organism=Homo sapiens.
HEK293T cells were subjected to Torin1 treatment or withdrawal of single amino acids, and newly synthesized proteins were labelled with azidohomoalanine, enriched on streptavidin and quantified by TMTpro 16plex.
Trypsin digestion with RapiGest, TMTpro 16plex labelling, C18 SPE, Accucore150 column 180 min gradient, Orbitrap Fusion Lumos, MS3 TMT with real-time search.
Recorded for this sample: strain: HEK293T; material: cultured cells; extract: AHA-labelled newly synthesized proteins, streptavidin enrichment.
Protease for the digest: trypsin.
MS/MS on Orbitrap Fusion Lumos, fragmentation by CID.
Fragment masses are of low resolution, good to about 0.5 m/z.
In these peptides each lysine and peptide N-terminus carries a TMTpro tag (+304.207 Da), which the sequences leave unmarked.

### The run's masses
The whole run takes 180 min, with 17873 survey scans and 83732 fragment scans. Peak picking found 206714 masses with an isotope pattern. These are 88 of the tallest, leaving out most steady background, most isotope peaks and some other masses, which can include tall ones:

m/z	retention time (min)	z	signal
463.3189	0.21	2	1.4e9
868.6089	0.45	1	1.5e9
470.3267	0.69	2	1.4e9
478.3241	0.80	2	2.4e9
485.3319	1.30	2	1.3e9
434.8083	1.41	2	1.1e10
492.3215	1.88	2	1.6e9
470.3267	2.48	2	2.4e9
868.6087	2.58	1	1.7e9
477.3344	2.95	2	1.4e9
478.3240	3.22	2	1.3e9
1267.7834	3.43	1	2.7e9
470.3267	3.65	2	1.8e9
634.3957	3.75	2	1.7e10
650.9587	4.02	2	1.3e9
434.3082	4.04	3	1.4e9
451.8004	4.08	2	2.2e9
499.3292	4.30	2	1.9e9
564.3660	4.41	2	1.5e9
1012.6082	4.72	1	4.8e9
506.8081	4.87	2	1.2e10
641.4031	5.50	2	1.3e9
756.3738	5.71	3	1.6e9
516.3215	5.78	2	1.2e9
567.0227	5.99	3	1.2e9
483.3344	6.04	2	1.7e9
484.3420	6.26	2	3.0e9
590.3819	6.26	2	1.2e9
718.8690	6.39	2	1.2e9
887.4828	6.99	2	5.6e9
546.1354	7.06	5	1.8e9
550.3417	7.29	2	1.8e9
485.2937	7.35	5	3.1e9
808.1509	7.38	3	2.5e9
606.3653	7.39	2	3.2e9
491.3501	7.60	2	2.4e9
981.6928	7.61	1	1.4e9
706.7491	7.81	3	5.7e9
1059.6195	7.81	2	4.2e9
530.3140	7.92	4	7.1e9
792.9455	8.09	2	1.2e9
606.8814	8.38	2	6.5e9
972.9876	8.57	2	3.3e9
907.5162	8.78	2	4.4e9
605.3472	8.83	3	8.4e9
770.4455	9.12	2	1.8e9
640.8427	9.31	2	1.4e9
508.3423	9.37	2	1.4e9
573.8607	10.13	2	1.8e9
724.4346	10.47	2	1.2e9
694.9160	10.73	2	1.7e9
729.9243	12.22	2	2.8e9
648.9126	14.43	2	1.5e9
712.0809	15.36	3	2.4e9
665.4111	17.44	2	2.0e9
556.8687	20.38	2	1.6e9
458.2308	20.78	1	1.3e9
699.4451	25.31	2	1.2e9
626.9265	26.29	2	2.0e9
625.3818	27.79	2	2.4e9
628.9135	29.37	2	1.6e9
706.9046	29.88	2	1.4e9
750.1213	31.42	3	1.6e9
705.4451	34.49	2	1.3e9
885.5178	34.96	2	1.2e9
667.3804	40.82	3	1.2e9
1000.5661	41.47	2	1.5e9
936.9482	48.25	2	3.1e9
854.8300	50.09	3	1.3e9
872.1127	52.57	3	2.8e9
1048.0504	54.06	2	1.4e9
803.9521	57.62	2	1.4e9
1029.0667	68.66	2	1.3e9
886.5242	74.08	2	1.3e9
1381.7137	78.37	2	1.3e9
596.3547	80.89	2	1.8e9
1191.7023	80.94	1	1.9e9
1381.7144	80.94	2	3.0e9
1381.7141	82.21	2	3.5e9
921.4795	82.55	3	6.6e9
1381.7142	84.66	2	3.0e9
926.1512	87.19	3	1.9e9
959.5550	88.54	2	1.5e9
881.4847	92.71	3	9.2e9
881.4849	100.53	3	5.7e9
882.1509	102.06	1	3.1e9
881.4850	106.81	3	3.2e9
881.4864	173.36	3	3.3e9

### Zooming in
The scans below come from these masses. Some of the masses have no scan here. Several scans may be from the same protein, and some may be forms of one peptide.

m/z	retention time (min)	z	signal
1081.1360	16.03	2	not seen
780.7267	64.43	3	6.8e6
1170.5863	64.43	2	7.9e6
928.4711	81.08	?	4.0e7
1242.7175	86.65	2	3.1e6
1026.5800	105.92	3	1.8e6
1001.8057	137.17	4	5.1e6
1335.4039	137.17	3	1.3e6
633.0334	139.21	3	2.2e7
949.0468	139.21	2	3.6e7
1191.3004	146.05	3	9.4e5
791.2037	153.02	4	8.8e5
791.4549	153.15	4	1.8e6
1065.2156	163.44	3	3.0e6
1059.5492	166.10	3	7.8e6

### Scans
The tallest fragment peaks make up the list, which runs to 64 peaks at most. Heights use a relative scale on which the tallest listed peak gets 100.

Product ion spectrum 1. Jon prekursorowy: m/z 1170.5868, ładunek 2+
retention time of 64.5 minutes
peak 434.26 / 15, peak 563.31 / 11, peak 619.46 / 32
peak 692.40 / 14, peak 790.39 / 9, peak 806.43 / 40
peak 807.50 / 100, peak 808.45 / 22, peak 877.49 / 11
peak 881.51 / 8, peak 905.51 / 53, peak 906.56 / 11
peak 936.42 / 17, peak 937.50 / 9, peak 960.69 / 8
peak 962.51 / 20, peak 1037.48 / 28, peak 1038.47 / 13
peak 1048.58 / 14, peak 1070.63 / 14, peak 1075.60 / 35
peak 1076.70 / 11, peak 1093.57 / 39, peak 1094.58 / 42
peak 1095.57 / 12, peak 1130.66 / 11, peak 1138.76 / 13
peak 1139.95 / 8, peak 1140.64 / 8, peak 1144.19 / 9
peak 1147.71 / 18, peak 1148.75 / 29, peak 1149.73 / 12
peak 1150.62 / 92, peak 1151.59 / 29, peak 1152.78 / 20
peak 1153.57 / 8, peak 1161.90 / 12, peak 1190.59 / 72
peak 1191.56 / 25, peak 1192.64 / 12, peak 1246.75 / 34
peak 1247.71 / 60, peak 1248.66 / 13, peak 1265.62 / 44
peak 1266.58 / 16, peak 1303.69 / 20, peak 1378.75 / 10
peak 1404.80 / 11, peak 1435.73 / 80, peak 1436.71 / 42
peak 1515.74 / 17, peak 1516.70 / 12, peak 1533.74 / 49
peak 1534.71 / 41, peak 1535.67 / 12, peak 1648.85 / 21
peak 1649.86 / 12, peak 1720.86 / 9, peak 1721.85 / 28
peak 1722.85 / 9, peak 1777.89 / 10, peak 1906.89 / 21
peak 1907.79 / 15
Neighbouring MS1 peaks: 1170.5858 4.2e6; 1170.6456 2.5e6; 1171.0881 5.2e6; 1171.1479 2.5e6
Peptide matches:
1. EEENVGIDITEPLYMQR - very high, 99%
From: DNA replication licensing factor MCM4 (MCM4, P33991)
Ions assigned: 434.26 -> y3 or b1 | 563.31 -> b2 | 692.40 -> b3 | 790.39 -> y6-NH3 | 806.43 -> b4 | 807.50 -> y6 | 808.45 -> y6 M+1 | 877.49 -> a5 | 905.51 -> b5 | 906.56 -> b5 M+1 | 936.42 -> y7 | 937.50 -> y7 M+1 | 962.51 -> b6 | 1037.48 -> y8 | 1038.47 -> y8 M+1 | 1075.60 -> b7 | 1076.70 -> b7 M+1 | 1150.62 -> y9 | 1151.59 -> y9 M+1 | 1161.90 -> p-H2O++ | 1190.59 -> b8 | 1191.56 -> b8 M+1 | 1265.62 -> y10 | 1266.58 -> y10 M+1 | 1303.69 -> b9 | 1378.75 -> y11 | 1404.80 -> b10 | 1435.73 -> y12 | 1436.71 -> y12 M+1 | 1515.74 -> b11-H2O | 1533.74 -> b11 | 1648.85 -> y14 | 1649.86 -> y14 M+1 | 1777.89 -> y15 | 1906.89 -> y16 | 1907.79 -> y16 M+1

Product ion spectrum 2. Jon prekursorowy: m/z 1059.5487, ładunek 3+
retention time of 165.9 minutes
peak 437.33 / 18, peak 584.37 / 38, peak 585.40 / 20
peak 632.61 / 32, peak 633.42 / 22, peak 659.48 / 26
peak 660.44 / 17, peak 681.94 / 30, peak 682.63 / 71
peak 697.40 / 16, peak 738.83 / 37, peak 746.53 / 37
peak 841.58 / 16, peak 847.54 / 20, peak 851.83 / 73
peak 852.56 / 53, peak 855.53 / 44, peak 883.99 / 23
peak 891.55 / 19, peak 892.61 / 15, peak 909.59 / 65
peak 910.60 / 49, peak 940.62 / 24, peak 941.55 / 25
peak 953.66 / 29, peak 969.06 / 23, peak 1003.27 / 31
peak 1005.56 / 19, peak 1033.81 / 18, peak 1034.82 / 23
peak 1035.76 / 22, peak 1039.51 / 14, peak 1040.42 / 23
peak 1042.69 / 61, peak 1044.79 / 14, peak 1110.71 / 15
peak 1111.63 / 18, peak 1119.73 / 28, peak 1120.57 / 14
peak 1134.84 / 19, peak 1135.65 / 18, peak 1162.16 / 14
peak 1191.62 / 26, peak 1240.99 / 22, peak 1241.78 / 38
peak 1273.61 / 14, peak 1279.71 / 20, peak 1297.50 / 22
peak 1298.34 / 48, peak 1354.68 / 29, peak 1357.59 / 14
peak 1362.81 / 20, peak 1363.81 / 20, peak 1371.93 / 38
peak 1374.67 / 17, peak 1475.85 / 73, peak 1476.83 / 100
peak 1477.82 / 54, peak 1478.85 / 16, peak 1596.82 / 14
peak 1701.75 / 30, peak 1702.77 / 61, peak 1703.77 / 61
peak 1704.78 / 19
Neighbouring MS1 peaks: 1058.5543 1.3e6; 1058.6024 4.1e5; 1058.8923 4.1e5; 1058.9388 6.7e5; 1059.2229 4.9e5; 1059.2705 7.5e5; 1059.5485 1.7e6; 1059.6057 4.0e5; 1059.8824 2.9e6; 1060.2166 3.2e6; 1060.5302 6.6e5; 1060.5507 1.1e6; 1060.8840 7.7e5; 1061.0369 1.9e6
Peptide matches:
1. QLISYPQEVIPTFDMAVNEIFFDR - very high, 99%
From: DNA replication licensing factor MCM4 (MCM4, P33991)
Ions assigned: 437.33 -> y3 | 584.37 -> y4 | 659.48 -> b3 | 697.40 -> y5 | 746.53 -> b4 | 851.83 -> y14++ | 891.55 -> b5-H2O | 909.59 -> b5 | 940.62 -> y7 | 1039.51 -> y8 | 1134.84 -> y19++ or b7 | 1240.99 -> b19++ | 1241.78 -> y10 | 1297.50 -> b20++ | 1362.81 -> b9 | 1363.81 -> b9 M+1 | 1475.85 -> b10 | 1701.75 -> y14

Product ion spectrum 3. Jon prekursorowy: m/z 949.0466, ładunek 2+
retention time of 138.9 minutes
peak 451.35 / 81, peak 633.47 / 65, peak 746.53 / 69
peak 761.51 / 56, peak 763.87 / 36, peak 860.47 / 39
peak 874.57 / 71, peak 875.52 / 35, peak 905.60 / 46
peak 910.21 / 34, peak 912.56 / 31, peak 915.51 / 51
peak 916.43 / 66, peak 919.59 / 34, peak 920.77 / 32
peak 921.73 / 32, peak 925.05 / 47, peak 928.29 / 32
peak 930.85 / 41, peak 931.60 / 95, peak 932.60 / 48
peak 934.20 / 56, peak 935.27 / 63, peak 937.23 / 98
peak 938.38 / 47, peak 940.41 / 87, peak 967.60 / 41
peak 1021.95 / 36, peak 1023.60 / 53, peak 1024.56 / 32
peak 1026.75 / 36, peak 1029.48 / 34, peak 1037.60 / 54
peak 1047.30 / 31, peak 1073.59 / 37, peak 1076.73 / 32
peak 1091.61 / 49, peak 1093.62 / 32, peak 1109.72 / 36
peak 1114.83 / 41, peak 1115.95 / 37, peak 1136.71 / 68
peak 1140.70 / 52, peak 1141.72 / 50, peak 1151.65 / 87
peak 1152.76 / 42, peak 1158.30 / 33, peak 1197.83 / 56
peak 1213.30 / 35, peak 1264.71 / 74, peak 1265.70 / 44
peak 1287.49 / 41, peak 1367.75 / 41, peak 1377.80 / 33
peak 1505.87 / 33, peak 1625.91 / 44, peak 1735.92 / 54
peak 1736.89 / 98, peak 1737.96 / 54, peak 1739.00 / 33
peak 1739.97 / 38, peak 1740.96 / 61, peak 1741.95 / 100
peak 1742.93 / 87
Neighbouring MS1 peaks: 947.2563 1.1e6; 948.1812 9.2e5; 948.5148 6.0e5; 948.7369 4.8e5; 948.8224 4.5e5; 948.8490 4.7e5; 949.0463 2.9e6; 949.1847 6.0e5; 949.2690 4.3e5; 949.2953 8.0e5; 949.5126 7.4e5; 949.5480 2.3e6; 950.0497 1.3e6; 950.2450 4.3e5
Peptide matches:
1. SQLLQYVYNLVPR - very high, 99%
From: DNA replication licensing factor MCM4 (MCM4, P33991)
Ions assigned: 633.47 -> b3 | 746.53 -> b4 | 761.51 -> y6 | 860.47 -> y7 | 874.57 -> b5 | 875.52 -> b5 M+1 | 940.41 -> p-H2O++ | 1023.60 -> y8 | 1024.56 -> y8 M+1 | 1037.60 -> b6 | 1136.71 -> b7 | 1151.65 -> y9 | 1152.76 -> y9 M+1 | 1264.71 -> y10 | 1265.70 -> y10 M+1 | 1377.80 -> y11 | 1505.87 -> y12 | 1625.91 -> b11

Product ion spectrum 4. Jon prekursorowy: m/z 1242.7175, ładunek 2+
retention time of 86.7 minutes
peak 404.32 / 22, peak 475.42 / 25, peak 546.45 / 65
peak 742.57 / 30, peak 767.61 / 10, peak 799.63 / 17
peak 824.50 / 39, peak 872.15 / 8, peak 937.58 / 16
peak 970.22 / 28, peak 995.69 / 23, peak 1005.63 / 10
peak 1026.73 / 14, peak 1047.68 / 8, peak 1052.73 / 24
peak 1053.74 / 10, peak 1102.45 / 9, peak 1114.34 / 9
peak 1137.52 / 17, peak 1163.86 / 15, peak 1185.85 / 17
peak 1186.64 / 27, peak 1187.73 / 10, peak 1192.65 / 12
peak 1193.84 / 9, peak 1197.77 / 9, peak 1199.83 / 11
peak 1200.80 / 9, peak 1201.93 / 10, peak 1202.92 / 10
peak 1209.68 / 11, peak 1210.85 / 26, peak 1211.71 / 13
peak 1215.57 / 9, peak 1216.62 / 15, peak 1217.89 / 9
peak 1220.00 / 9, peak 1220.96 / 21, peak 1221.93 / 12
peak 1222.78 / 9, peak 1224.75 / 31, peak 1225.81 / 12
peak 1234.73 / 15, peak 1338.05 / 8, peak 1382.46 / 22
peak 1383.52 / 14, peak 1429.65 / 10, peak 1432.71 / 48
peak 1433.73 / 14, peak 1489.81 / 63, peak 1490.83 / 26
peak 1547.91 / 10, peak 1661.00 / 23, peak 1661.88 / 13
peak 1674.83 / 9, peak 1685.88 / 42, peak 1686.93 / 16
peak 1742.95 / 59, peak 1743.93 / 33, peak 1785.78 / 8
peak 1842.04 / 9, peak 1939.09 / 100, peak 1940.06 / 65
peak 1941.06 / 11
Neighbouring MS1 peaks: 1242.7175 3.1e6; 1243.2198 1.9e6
Peptide matches:
1. VAAPVGPVGPTPTVLPMGAPVPR - very high, 99%
From: Splicing factor 3B subunit 2 (SF3B2, Q13435)
Ions assigned: 404.32 -> b1 | 475.42 -> b2 | 546.45 -> b3 | 742.57 -> b5 | 799.63 -> b6 | 824.50 -> y8 | 872.15 -> y18++ | 937.58 -> y9 | 970.22 -> y20++ | 995.69 -> b8 | 1005.63 -> y21++ | 1052.73 -> b9 | 1053.74 -> b9 M+1 | 1137.52 -> y11 | 1216.62 -> y12-H2O | 1234.73 -> y12 | 1432.71 -> y14 | 1433.73 -> y14 M+1 | 1489.81 -> y15 | 1490.83 -> y15 M+1 | 1547.91 -> b14 | 1661.00 -> b15 | 1661.88 -> b15 M+1 | 1685.88 -> y17 | 1686.93 -> y17 M+1 | 1742.95 -> y18 | 1743.93 -> y18 M+1 | 1842.04 -> y19 | 1939.09 -> y20 | 1940.06 -> y20 M+1

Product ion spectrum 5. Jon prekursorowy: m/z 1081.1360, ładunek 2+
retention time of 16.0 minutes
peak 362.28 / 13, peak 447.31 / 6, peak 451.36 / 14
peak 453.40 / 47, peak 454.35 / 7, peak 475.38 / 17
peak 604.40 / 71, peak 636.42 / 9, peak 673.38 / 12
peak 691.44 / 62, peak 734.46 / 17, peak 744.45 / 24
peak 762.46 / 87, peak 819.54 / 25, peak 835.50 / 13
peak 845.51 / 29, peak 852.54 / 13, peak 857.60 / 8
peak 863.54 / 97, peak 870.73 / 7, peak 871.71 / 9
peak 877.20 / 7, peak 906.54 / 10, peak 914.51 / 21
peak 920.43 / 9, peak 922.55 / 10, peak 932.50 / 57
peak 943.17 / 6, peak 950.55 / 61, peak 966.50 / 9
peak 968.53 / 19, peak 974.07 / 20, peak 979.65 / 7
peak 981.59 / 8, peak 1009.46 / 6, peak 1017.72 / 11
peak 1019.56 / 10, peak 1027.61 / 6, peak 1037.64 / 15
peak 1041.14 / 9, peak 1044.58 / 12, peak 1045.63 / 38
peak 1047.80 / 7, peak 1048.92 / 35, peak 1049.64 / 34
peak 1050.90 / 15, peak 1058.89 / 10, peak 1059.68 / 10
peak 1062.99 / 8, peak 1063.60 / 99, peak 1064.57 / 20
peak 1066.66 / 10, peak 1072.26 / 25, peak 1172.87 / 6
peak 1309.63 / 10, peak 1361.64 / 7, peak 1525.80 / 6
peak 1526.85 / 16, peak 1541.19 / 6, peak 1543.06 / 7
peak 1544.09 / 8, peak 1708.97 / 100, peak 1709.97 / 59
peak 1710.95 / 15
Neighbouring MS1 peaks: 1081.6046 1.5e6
Peptide matches:
1. NSAGQTLSAVQLHVK - high, 90%
From: Obscurin-like protein 1 (OBSL1, O75147)
Ions assigned: 451.36 -> y1 | 734.46 -> a5 | 744.45 -> b5-H2O | 762.46 -> b5 | 819.54 -> y13-H2O++ | 835.50 -> a6 | 845.51 -> b6-H2O | 863.54 -> b6 | 1027.61 -> y6 | 1045.63 -> b8-H2O | 1063.60 -> b8 | 1064.57 -> b8 M+1 | 1072.26 -> p-H2O++ | 1361.64 -> b11

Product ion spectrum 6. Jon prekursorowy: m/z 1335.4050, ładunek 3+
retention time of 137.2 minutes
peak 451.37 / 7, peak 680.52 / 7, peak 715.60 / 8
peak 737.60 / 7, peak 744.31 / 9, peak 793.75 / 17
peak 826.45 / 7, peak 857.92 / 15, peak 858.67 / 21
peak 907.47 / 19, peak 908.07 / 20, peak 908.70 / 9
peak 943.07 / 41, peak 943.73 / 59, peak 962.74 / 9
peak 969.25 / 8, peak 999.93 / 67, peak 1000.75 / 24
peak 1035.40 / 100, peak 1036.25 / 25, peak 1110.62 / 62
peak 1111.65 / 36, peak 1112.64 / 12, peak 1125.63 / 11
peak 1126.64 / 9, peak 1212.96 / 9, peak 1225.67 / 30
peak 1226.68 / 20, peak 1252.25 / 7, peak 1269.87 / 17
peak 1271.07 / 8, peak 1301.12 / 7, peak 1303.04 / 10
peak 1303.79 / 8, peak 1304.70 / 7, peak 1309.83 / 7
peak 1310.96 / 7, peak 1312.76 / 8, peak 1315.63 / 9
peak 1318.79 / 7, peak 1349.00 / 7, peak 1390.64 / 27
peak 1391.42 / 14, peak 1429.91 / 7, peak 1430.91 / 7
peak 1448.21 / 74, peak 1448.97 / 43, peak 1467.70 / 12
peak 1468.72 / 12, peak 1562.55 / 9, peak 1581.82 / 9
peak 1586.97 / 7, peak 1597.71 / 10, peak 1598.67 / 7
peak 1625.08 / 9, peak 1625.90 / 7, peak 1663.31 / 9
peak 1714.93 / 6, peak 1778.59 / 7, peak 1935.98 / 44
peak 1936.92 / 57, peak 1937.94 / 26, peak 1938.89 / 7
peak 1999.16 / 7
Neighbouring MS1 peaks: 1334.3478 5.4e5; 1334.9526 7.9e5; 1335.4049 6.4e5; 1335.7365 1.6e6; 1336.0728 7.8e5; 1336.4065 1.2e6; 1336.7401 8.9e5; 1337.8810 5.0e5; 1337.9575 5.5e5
Peptide matches:
1. KGPAPELQGVEVALAPEELELDPMAMTQK - very high, 99%
From: Splicing factor 3B subunit 2 (SF3B2, Q13435)
Ions assigned: 451.37 -> y1 | 680.52 -> y3 | 715.60 -> b8++ | 737.60 -> b1 | 744.31 -> b9++ | 793.75 -> b10++ | 857.92 -> b11++ | 907.47 -> b12++ | 943.07 -> b13++ | 962.74 -> b4 | 999.93 -> b14++ | 1035.40 -> b15++ | 1110.62 -> y7 | 1111.65 -> y7 M+1 | 1212.96 -> b18++ | 1225.67 -> y8 | 1226.68 -> y8 M+1 | 1390.64 -> b21++ | 1429.91 -> b8 | 1430.91 -> b8 M+1 | 1448.21 -> b22++ | 1467.70 -> y10 | 1597.71 -> b25++ | 1663.31 -> b26++ | 1714.93 -> b11 | 1935.98 -> y14 | 1936.92 -> y14 M+1

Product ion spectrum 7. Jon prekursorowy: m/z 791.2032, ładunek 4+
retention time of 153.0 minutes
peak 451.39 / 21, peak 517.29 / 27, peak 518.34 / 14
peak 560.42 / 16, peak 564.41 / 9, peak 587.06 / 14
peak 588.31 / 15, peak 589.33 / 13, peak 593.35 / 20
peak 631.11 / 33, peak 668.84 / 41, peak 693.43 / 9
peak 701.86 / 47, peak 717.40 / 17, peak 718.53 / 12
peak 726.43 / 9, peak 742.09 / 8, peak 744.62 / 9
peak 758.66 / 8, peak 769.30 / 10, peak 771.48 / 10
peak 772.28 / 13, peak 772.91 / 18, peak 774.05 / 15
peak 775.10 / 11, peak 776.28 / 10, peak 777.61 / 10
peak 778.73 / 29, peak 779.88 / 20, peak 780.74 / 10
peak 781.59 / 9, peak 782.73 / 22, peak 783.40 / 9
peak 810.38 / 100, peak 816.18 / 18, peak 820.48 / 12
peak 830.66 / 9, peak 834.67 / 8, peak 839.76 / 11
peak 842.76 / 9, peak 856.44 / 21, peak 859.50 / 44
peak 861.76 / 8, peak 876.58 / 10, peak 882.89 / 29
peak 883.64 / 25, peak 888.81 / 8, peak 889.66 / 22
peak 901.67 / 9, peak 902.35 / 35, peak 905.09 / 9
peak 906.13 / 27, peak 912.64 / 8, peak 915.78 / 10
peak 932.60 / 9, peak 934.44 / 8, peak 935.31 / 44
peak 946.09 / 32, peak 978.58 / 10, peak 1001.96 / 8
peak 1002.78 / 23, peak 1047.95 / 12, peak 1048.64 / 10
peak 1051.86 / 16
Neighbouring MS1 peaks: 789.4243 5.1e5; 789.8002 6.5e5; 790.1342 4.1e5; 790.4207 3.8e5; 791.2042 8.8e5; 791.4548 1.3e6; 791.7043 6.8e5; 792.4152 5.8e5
Peptide matches:
1. KLDVLEGENAVLLVETLEAGVEGR - high, 90%
From: Obscurin-like protein 1 (OBSL1, O75147)
Ions assigned: 517.29 -> y5 | 588.31 -> y6 | 693.43 -> y13++ | 717.40 -> y7 | 778.73 -> y15++ | 839.76 -> b10++ | 1001.96 -> b13++ | 1051.86 -> b14++

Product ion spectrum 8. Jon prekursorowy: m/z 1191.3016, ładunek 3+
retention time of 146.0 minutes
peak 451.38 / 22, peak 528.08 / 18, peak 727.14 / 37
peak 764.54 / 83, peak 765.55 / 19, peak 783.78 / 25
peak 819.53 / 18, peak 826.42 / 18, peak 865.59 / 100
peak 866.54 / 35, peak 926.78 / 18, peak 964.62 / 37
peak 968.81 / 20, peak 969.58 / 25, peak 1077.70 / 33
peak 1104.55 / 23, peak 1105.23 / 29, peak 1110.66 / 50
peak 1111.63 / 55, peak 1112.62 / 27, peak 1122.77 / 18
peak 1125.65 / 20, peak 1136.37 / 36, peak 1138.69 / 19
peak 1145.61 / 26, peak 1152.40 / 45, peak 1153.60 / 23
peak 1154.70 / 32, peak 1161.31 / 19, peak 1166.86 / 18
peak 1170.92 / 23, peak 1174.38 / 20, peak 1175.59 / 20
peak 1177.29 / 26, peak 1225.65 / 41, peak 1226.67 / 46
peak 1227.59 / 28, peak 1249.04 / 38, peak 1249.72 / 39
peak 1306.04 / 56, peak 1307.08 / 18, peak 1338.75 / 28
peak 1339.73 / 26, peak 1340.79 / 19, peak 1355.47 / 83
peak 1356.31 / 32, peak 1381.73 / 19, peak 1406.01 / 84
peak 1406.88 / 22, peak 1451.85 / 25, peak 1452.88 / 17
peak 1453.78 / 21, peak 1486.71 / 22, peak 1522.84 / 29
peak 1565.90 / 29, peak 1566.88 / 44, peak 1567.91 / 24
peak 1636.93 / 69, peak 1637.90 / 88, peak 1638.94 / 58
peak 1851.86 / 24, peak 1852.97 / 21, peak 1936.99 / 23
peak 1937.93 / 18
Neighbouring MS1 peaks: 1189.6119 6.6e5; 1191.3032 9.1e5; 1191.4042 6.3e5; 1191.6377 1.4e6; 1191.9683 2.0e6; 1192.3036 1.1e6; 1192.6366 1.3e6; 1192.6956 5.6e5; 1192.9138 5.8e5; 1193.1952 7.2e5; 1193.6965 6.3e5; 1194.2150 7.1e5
Against scan 6, the neutral mass is about 432.31 Da lighter. Shared peaks include scan 6's y1, y7 and y8. Moved by the same mass, divided by the ion's charge: scan 6's b13++ to 727.14 (b12++ here), b21++ to 1174.38 (b20++ here).
Peptide matches:
1. GPAPELQGVEVALAPEELELDPMAMTQK - high, 90%
From: Splicing factor 3B subunit 2 (SF3B2, Q13435)
Ions assigned: 451.38 -> y1 | 727.14 -> b12++ | 968.81 -> y14++ | 969.58 -> a7 | 1110.66 -> y7 | 1125.65 -> a9 | 1145.61 -> y18++ | 1174.38 -> b20++ | 1225.65 -> y8 | 1338.75 -> y9 | 1339.73 -> y9 M+1 | 1381.73 -> b11 | 1565.90 -> b13 | 1636.93 -> b14

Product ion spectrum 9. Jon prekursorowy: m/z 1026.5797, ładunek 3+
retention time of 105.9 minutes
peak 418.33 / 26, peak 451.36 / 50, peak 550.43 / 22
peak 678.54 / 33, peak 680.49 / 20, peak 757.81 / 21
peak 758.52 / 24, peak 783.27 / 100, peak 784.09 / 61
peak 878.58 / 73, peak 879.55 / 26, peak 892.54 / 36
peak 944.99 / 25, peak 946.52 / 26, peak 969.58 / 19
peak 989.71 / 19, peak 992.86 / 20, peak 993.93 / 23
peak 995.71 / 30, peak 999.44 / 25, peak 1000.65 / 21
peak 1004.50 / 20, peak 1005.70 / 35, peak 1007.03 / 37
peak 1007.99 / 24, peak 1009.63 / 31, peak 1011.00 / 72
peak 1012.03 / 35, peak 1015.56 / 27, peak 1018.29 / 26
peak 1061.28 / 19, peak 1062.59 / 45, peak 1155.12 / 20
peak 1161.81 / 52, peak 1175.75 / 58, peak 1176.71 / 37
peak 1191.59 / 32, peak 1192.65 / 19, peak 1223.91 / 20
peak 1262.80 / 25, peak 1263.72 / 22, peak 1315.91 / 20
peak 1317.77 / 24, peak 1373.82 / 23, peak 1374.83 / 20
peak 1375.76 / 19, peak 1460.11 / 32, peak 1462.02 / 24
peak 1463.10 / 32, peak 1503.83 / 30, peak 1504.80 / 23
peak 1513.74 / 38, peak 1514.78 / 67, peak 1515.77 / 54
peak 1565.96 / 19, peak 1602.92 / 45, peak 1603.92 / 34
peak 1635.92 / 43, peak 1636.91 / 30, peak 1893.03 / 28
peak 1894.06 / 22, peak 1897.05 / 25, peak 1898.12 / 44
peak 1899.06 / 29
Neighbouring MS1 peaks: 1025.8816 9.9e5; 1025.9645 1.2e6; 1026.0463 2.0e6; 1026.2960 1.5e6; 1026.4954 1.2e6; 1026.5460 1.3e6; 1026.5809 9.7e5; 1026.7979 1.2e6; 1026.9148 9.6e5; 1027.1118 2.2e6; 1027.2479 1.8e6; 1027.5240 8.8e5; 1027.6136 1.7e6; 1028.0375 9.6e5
Peptide matches:
1. NTVLLTWKPPEPAPETPFIYR - high, 90%
From: Obscurin-like protein 1 (OBSL1, O75147)
Ions assigned: 451.36 -> y3 | 757.81 -> y13++ | 783.27 -> b8++ | 944.99 -> b11++ | 946.52 -> b6 | 1004.50 -> y8-H2O | 1513.74 -> y13

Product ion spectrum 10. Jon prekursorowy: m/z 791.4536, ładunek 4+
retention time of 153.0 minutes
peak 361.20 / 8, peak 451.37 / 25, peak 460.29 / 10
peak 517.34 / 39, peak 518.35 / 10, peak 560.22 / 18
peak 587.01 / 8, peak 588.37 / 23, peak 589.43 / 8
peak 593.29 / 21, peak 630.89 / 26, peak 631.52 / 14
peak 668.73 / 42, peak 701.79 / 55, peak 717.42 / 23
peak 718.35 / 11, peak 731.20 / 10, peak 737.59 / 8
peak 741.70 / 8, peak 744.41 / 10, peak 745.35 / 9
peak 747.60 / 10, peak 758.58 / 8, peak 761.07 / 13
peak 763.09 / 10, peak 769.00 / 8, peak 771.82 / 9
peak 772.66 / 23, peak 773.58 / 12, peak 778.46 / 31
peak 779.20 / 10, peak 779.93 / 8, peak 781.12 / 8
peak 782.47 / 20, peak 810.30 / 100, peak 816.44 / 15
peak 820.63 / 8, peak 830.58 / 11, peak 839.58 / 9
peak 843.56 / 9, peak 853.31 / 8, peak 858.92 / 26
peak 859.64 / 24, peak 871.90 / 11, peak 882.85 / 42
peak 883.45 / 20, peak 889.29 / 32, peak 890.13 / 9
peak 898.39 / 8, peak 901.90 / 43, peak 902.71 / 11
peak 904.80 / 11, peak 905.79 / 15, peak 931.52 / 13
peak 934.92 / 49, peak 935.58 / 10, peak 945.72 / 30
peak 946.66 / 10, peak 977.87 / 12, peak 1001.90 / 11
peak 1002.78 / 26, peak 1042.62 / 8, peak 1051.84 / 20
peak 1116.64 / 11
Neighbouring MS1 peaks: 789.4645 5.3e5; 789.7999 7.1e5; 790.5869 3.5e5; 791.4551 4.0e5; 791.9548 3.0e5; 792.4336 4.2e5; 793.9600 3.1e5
Peptide matches:
1. KLDVLEGENAVLLVETLEAGVEGR with an M+1 precursor - high, 95%
2. KLDVLEGEN[Deamidated]AVLLVETLEAGVEGR - very low, 5%
The extra dalton could be deamidation or an isotope peak.
From: Obscurin-like protein 1 (OBSL1, O75147)
Ions assigned (best match): 361.20 -> y3 | 460.29 -> y4 | 517.34 -> y5 | 518.35 -> y5 M+1 | 588.37 -> y6 | 717.42 -> y7 | 718.35 -> y7 M+1 | 737.59 -> b1 | 778.46 -> y15++ | 830.58 -> y8 | 839.58 -> b10++ | 889.29 -> b11++ | 931.52 -> y9 | 945.72 -> b12++ | 1051.84 -> b14++

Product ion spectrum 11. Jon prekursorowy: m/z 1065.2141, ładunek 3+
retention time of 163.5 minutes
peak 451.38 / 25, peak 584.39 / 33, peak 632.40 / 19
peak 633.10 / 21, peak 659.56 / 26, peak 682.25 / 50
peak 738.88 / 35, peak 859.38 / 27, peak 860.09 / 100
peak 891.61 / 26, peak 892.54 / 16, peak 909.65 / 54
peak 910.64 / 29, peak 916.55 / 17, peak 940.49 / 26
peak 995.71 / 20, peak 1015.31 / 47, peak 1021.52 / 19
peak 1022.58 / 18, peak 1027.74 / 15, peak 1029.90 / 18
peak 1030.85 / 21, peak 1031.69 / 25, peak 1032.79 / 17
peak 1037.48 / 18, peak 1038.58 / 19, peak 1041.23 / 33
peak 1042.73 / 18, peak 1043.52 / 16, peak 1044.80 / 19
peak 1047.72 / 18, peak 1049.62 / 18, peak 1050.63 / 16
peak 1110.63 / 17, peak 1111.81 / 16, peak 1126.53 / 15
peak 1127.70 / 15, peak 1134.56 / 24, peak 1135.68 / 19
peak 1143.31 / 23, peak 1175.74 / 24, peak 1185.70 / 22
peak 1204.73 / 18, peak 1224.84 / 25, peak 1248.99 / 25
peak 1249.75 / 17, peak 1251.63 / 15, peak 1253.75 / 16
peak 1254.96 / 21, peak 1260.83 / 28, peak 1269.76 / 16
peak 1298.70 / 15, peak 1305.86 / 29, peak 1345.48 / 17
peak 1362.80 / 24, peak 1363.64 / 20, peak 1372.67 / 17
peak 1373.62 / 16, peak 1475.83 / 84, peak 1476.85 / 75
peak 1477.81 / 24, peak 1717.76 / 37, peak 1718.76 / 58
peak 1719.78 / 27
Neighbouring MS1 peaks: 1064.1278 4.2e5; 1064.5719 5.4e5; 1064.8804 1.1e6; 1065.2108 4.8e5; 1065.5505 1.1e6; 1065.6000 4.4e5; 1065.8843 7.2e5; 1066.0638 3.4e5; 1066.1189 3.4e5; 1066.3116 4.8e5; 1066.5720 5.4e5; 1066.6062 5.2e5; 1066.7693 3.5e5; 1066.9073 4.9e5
Against scan 2, this peptide measures about 17.00 Da heavier. Recurring here: that scan's b3, b5, y4 and y7. Shifted by that mass, divided by the ion's charge: scan 2's b20++ to 1305.86.
Peptide matches:
1. QLISYPQ[Deamidated]EVIPTFDM[Oxidation]AVNEIFFDR - low, 50%
2. QLISYPQEVIPTFDM[Oxidation]AVNEIFFDR with an M+1 precursor - very low, 25%
3. another sequence or form - very low, 25%
From: DNA replication licensing factor MCM4 (MCM4, P33991), if the peptide is right
Ions assigned (best match): 584.39 -> y4 | 633.10 -> b8++ | 659.56 -> b3 | 738.88 -> b10++ | 859.38 -> y14++ | 891.61 -> b5-H2O | 909.65 -> b5 | 910.64 -> b5 M+1 | 940.49 -> y7 | 1042.73 -> b15++ | 1110.63 -> y9 | 1127.70 -> b17++ | 1143.31 -> y19++ | 1175.74 -> b18-H2O++ | 1224.84 -> y20++ | 1305.86 -> b20++ | 1372.67 -> y11 | 1373.62 -> y11 M+1 | 1717.76 -> y14

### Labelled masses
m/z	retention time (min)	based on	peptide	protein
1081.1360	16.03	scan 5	NSAGQTLSAVQLHVK	OBSL1
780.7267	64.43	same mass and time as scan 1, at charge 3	EEENVGIDITEPLYMQR	MCM4
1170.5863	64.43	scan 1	EEENVGIDITEPLYMQR	MCM4
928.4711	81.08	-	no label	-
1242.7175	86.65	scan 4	VAAPVGPVGPTPTVLPMGAPVPR	SF3B2
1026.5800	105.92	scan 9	NTVLLTWKPPEPAPETPFIYR	OBSL1
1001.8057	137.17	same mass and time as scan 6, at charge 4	KGPAPELQGVEVALAPEELELDPMAMTQK	SF3B2
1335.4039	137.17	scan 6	KGPAPELQGVEVALAPEELELDPMAMTQK	SF3B2
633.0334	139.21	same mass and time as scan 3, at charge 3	SQLLQYVYNLVPR	MCM4
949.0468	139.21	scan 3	SQLLQYVYNLVPR	MCM4
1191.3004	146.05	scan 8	GPAPELQGVEVALAPEELELDPMAMTQK	SF3B2
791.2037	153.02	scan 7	KLDVLEGENAVLLVETLEAGVEGR	OBSL1
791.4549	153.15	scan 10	KLDVLEGENAVLLVETLEAGVEGR with an M+1 precursor	OBSL1
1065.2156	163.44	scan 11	QLISYPQ[Deamidated]EVIPTFDM[Oxidation]AVNEIFFDR (uncertain)	MCM4, if the peptide is right
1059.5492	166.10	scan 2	QLISYPQEVIPTFDMAVNEIFFDR	MCM4

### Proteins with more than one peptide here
- Scans 1, 2 and 3: 3 peptides of DNA replication licensing factor MCM4 (MCM4, P33991). These scans cover residues 180-196, 225-248 and 517-529 of its 863 residues. Scan 11 may belong here too.
- Scans 4, 6 and 8: 3 peptides of Splicing factor 3B subunit 2 (SF3B2, Q13435). These scans cover residues 223-245 and 815-843 of its 895 residues.
- Scans 5, 7, 9 and 10: 3 peptides of Obscurin-like protein 1 (OBSL1, O75147). These scans cover residues 323-337, 437-460 and 532-552 of its 1896 residues.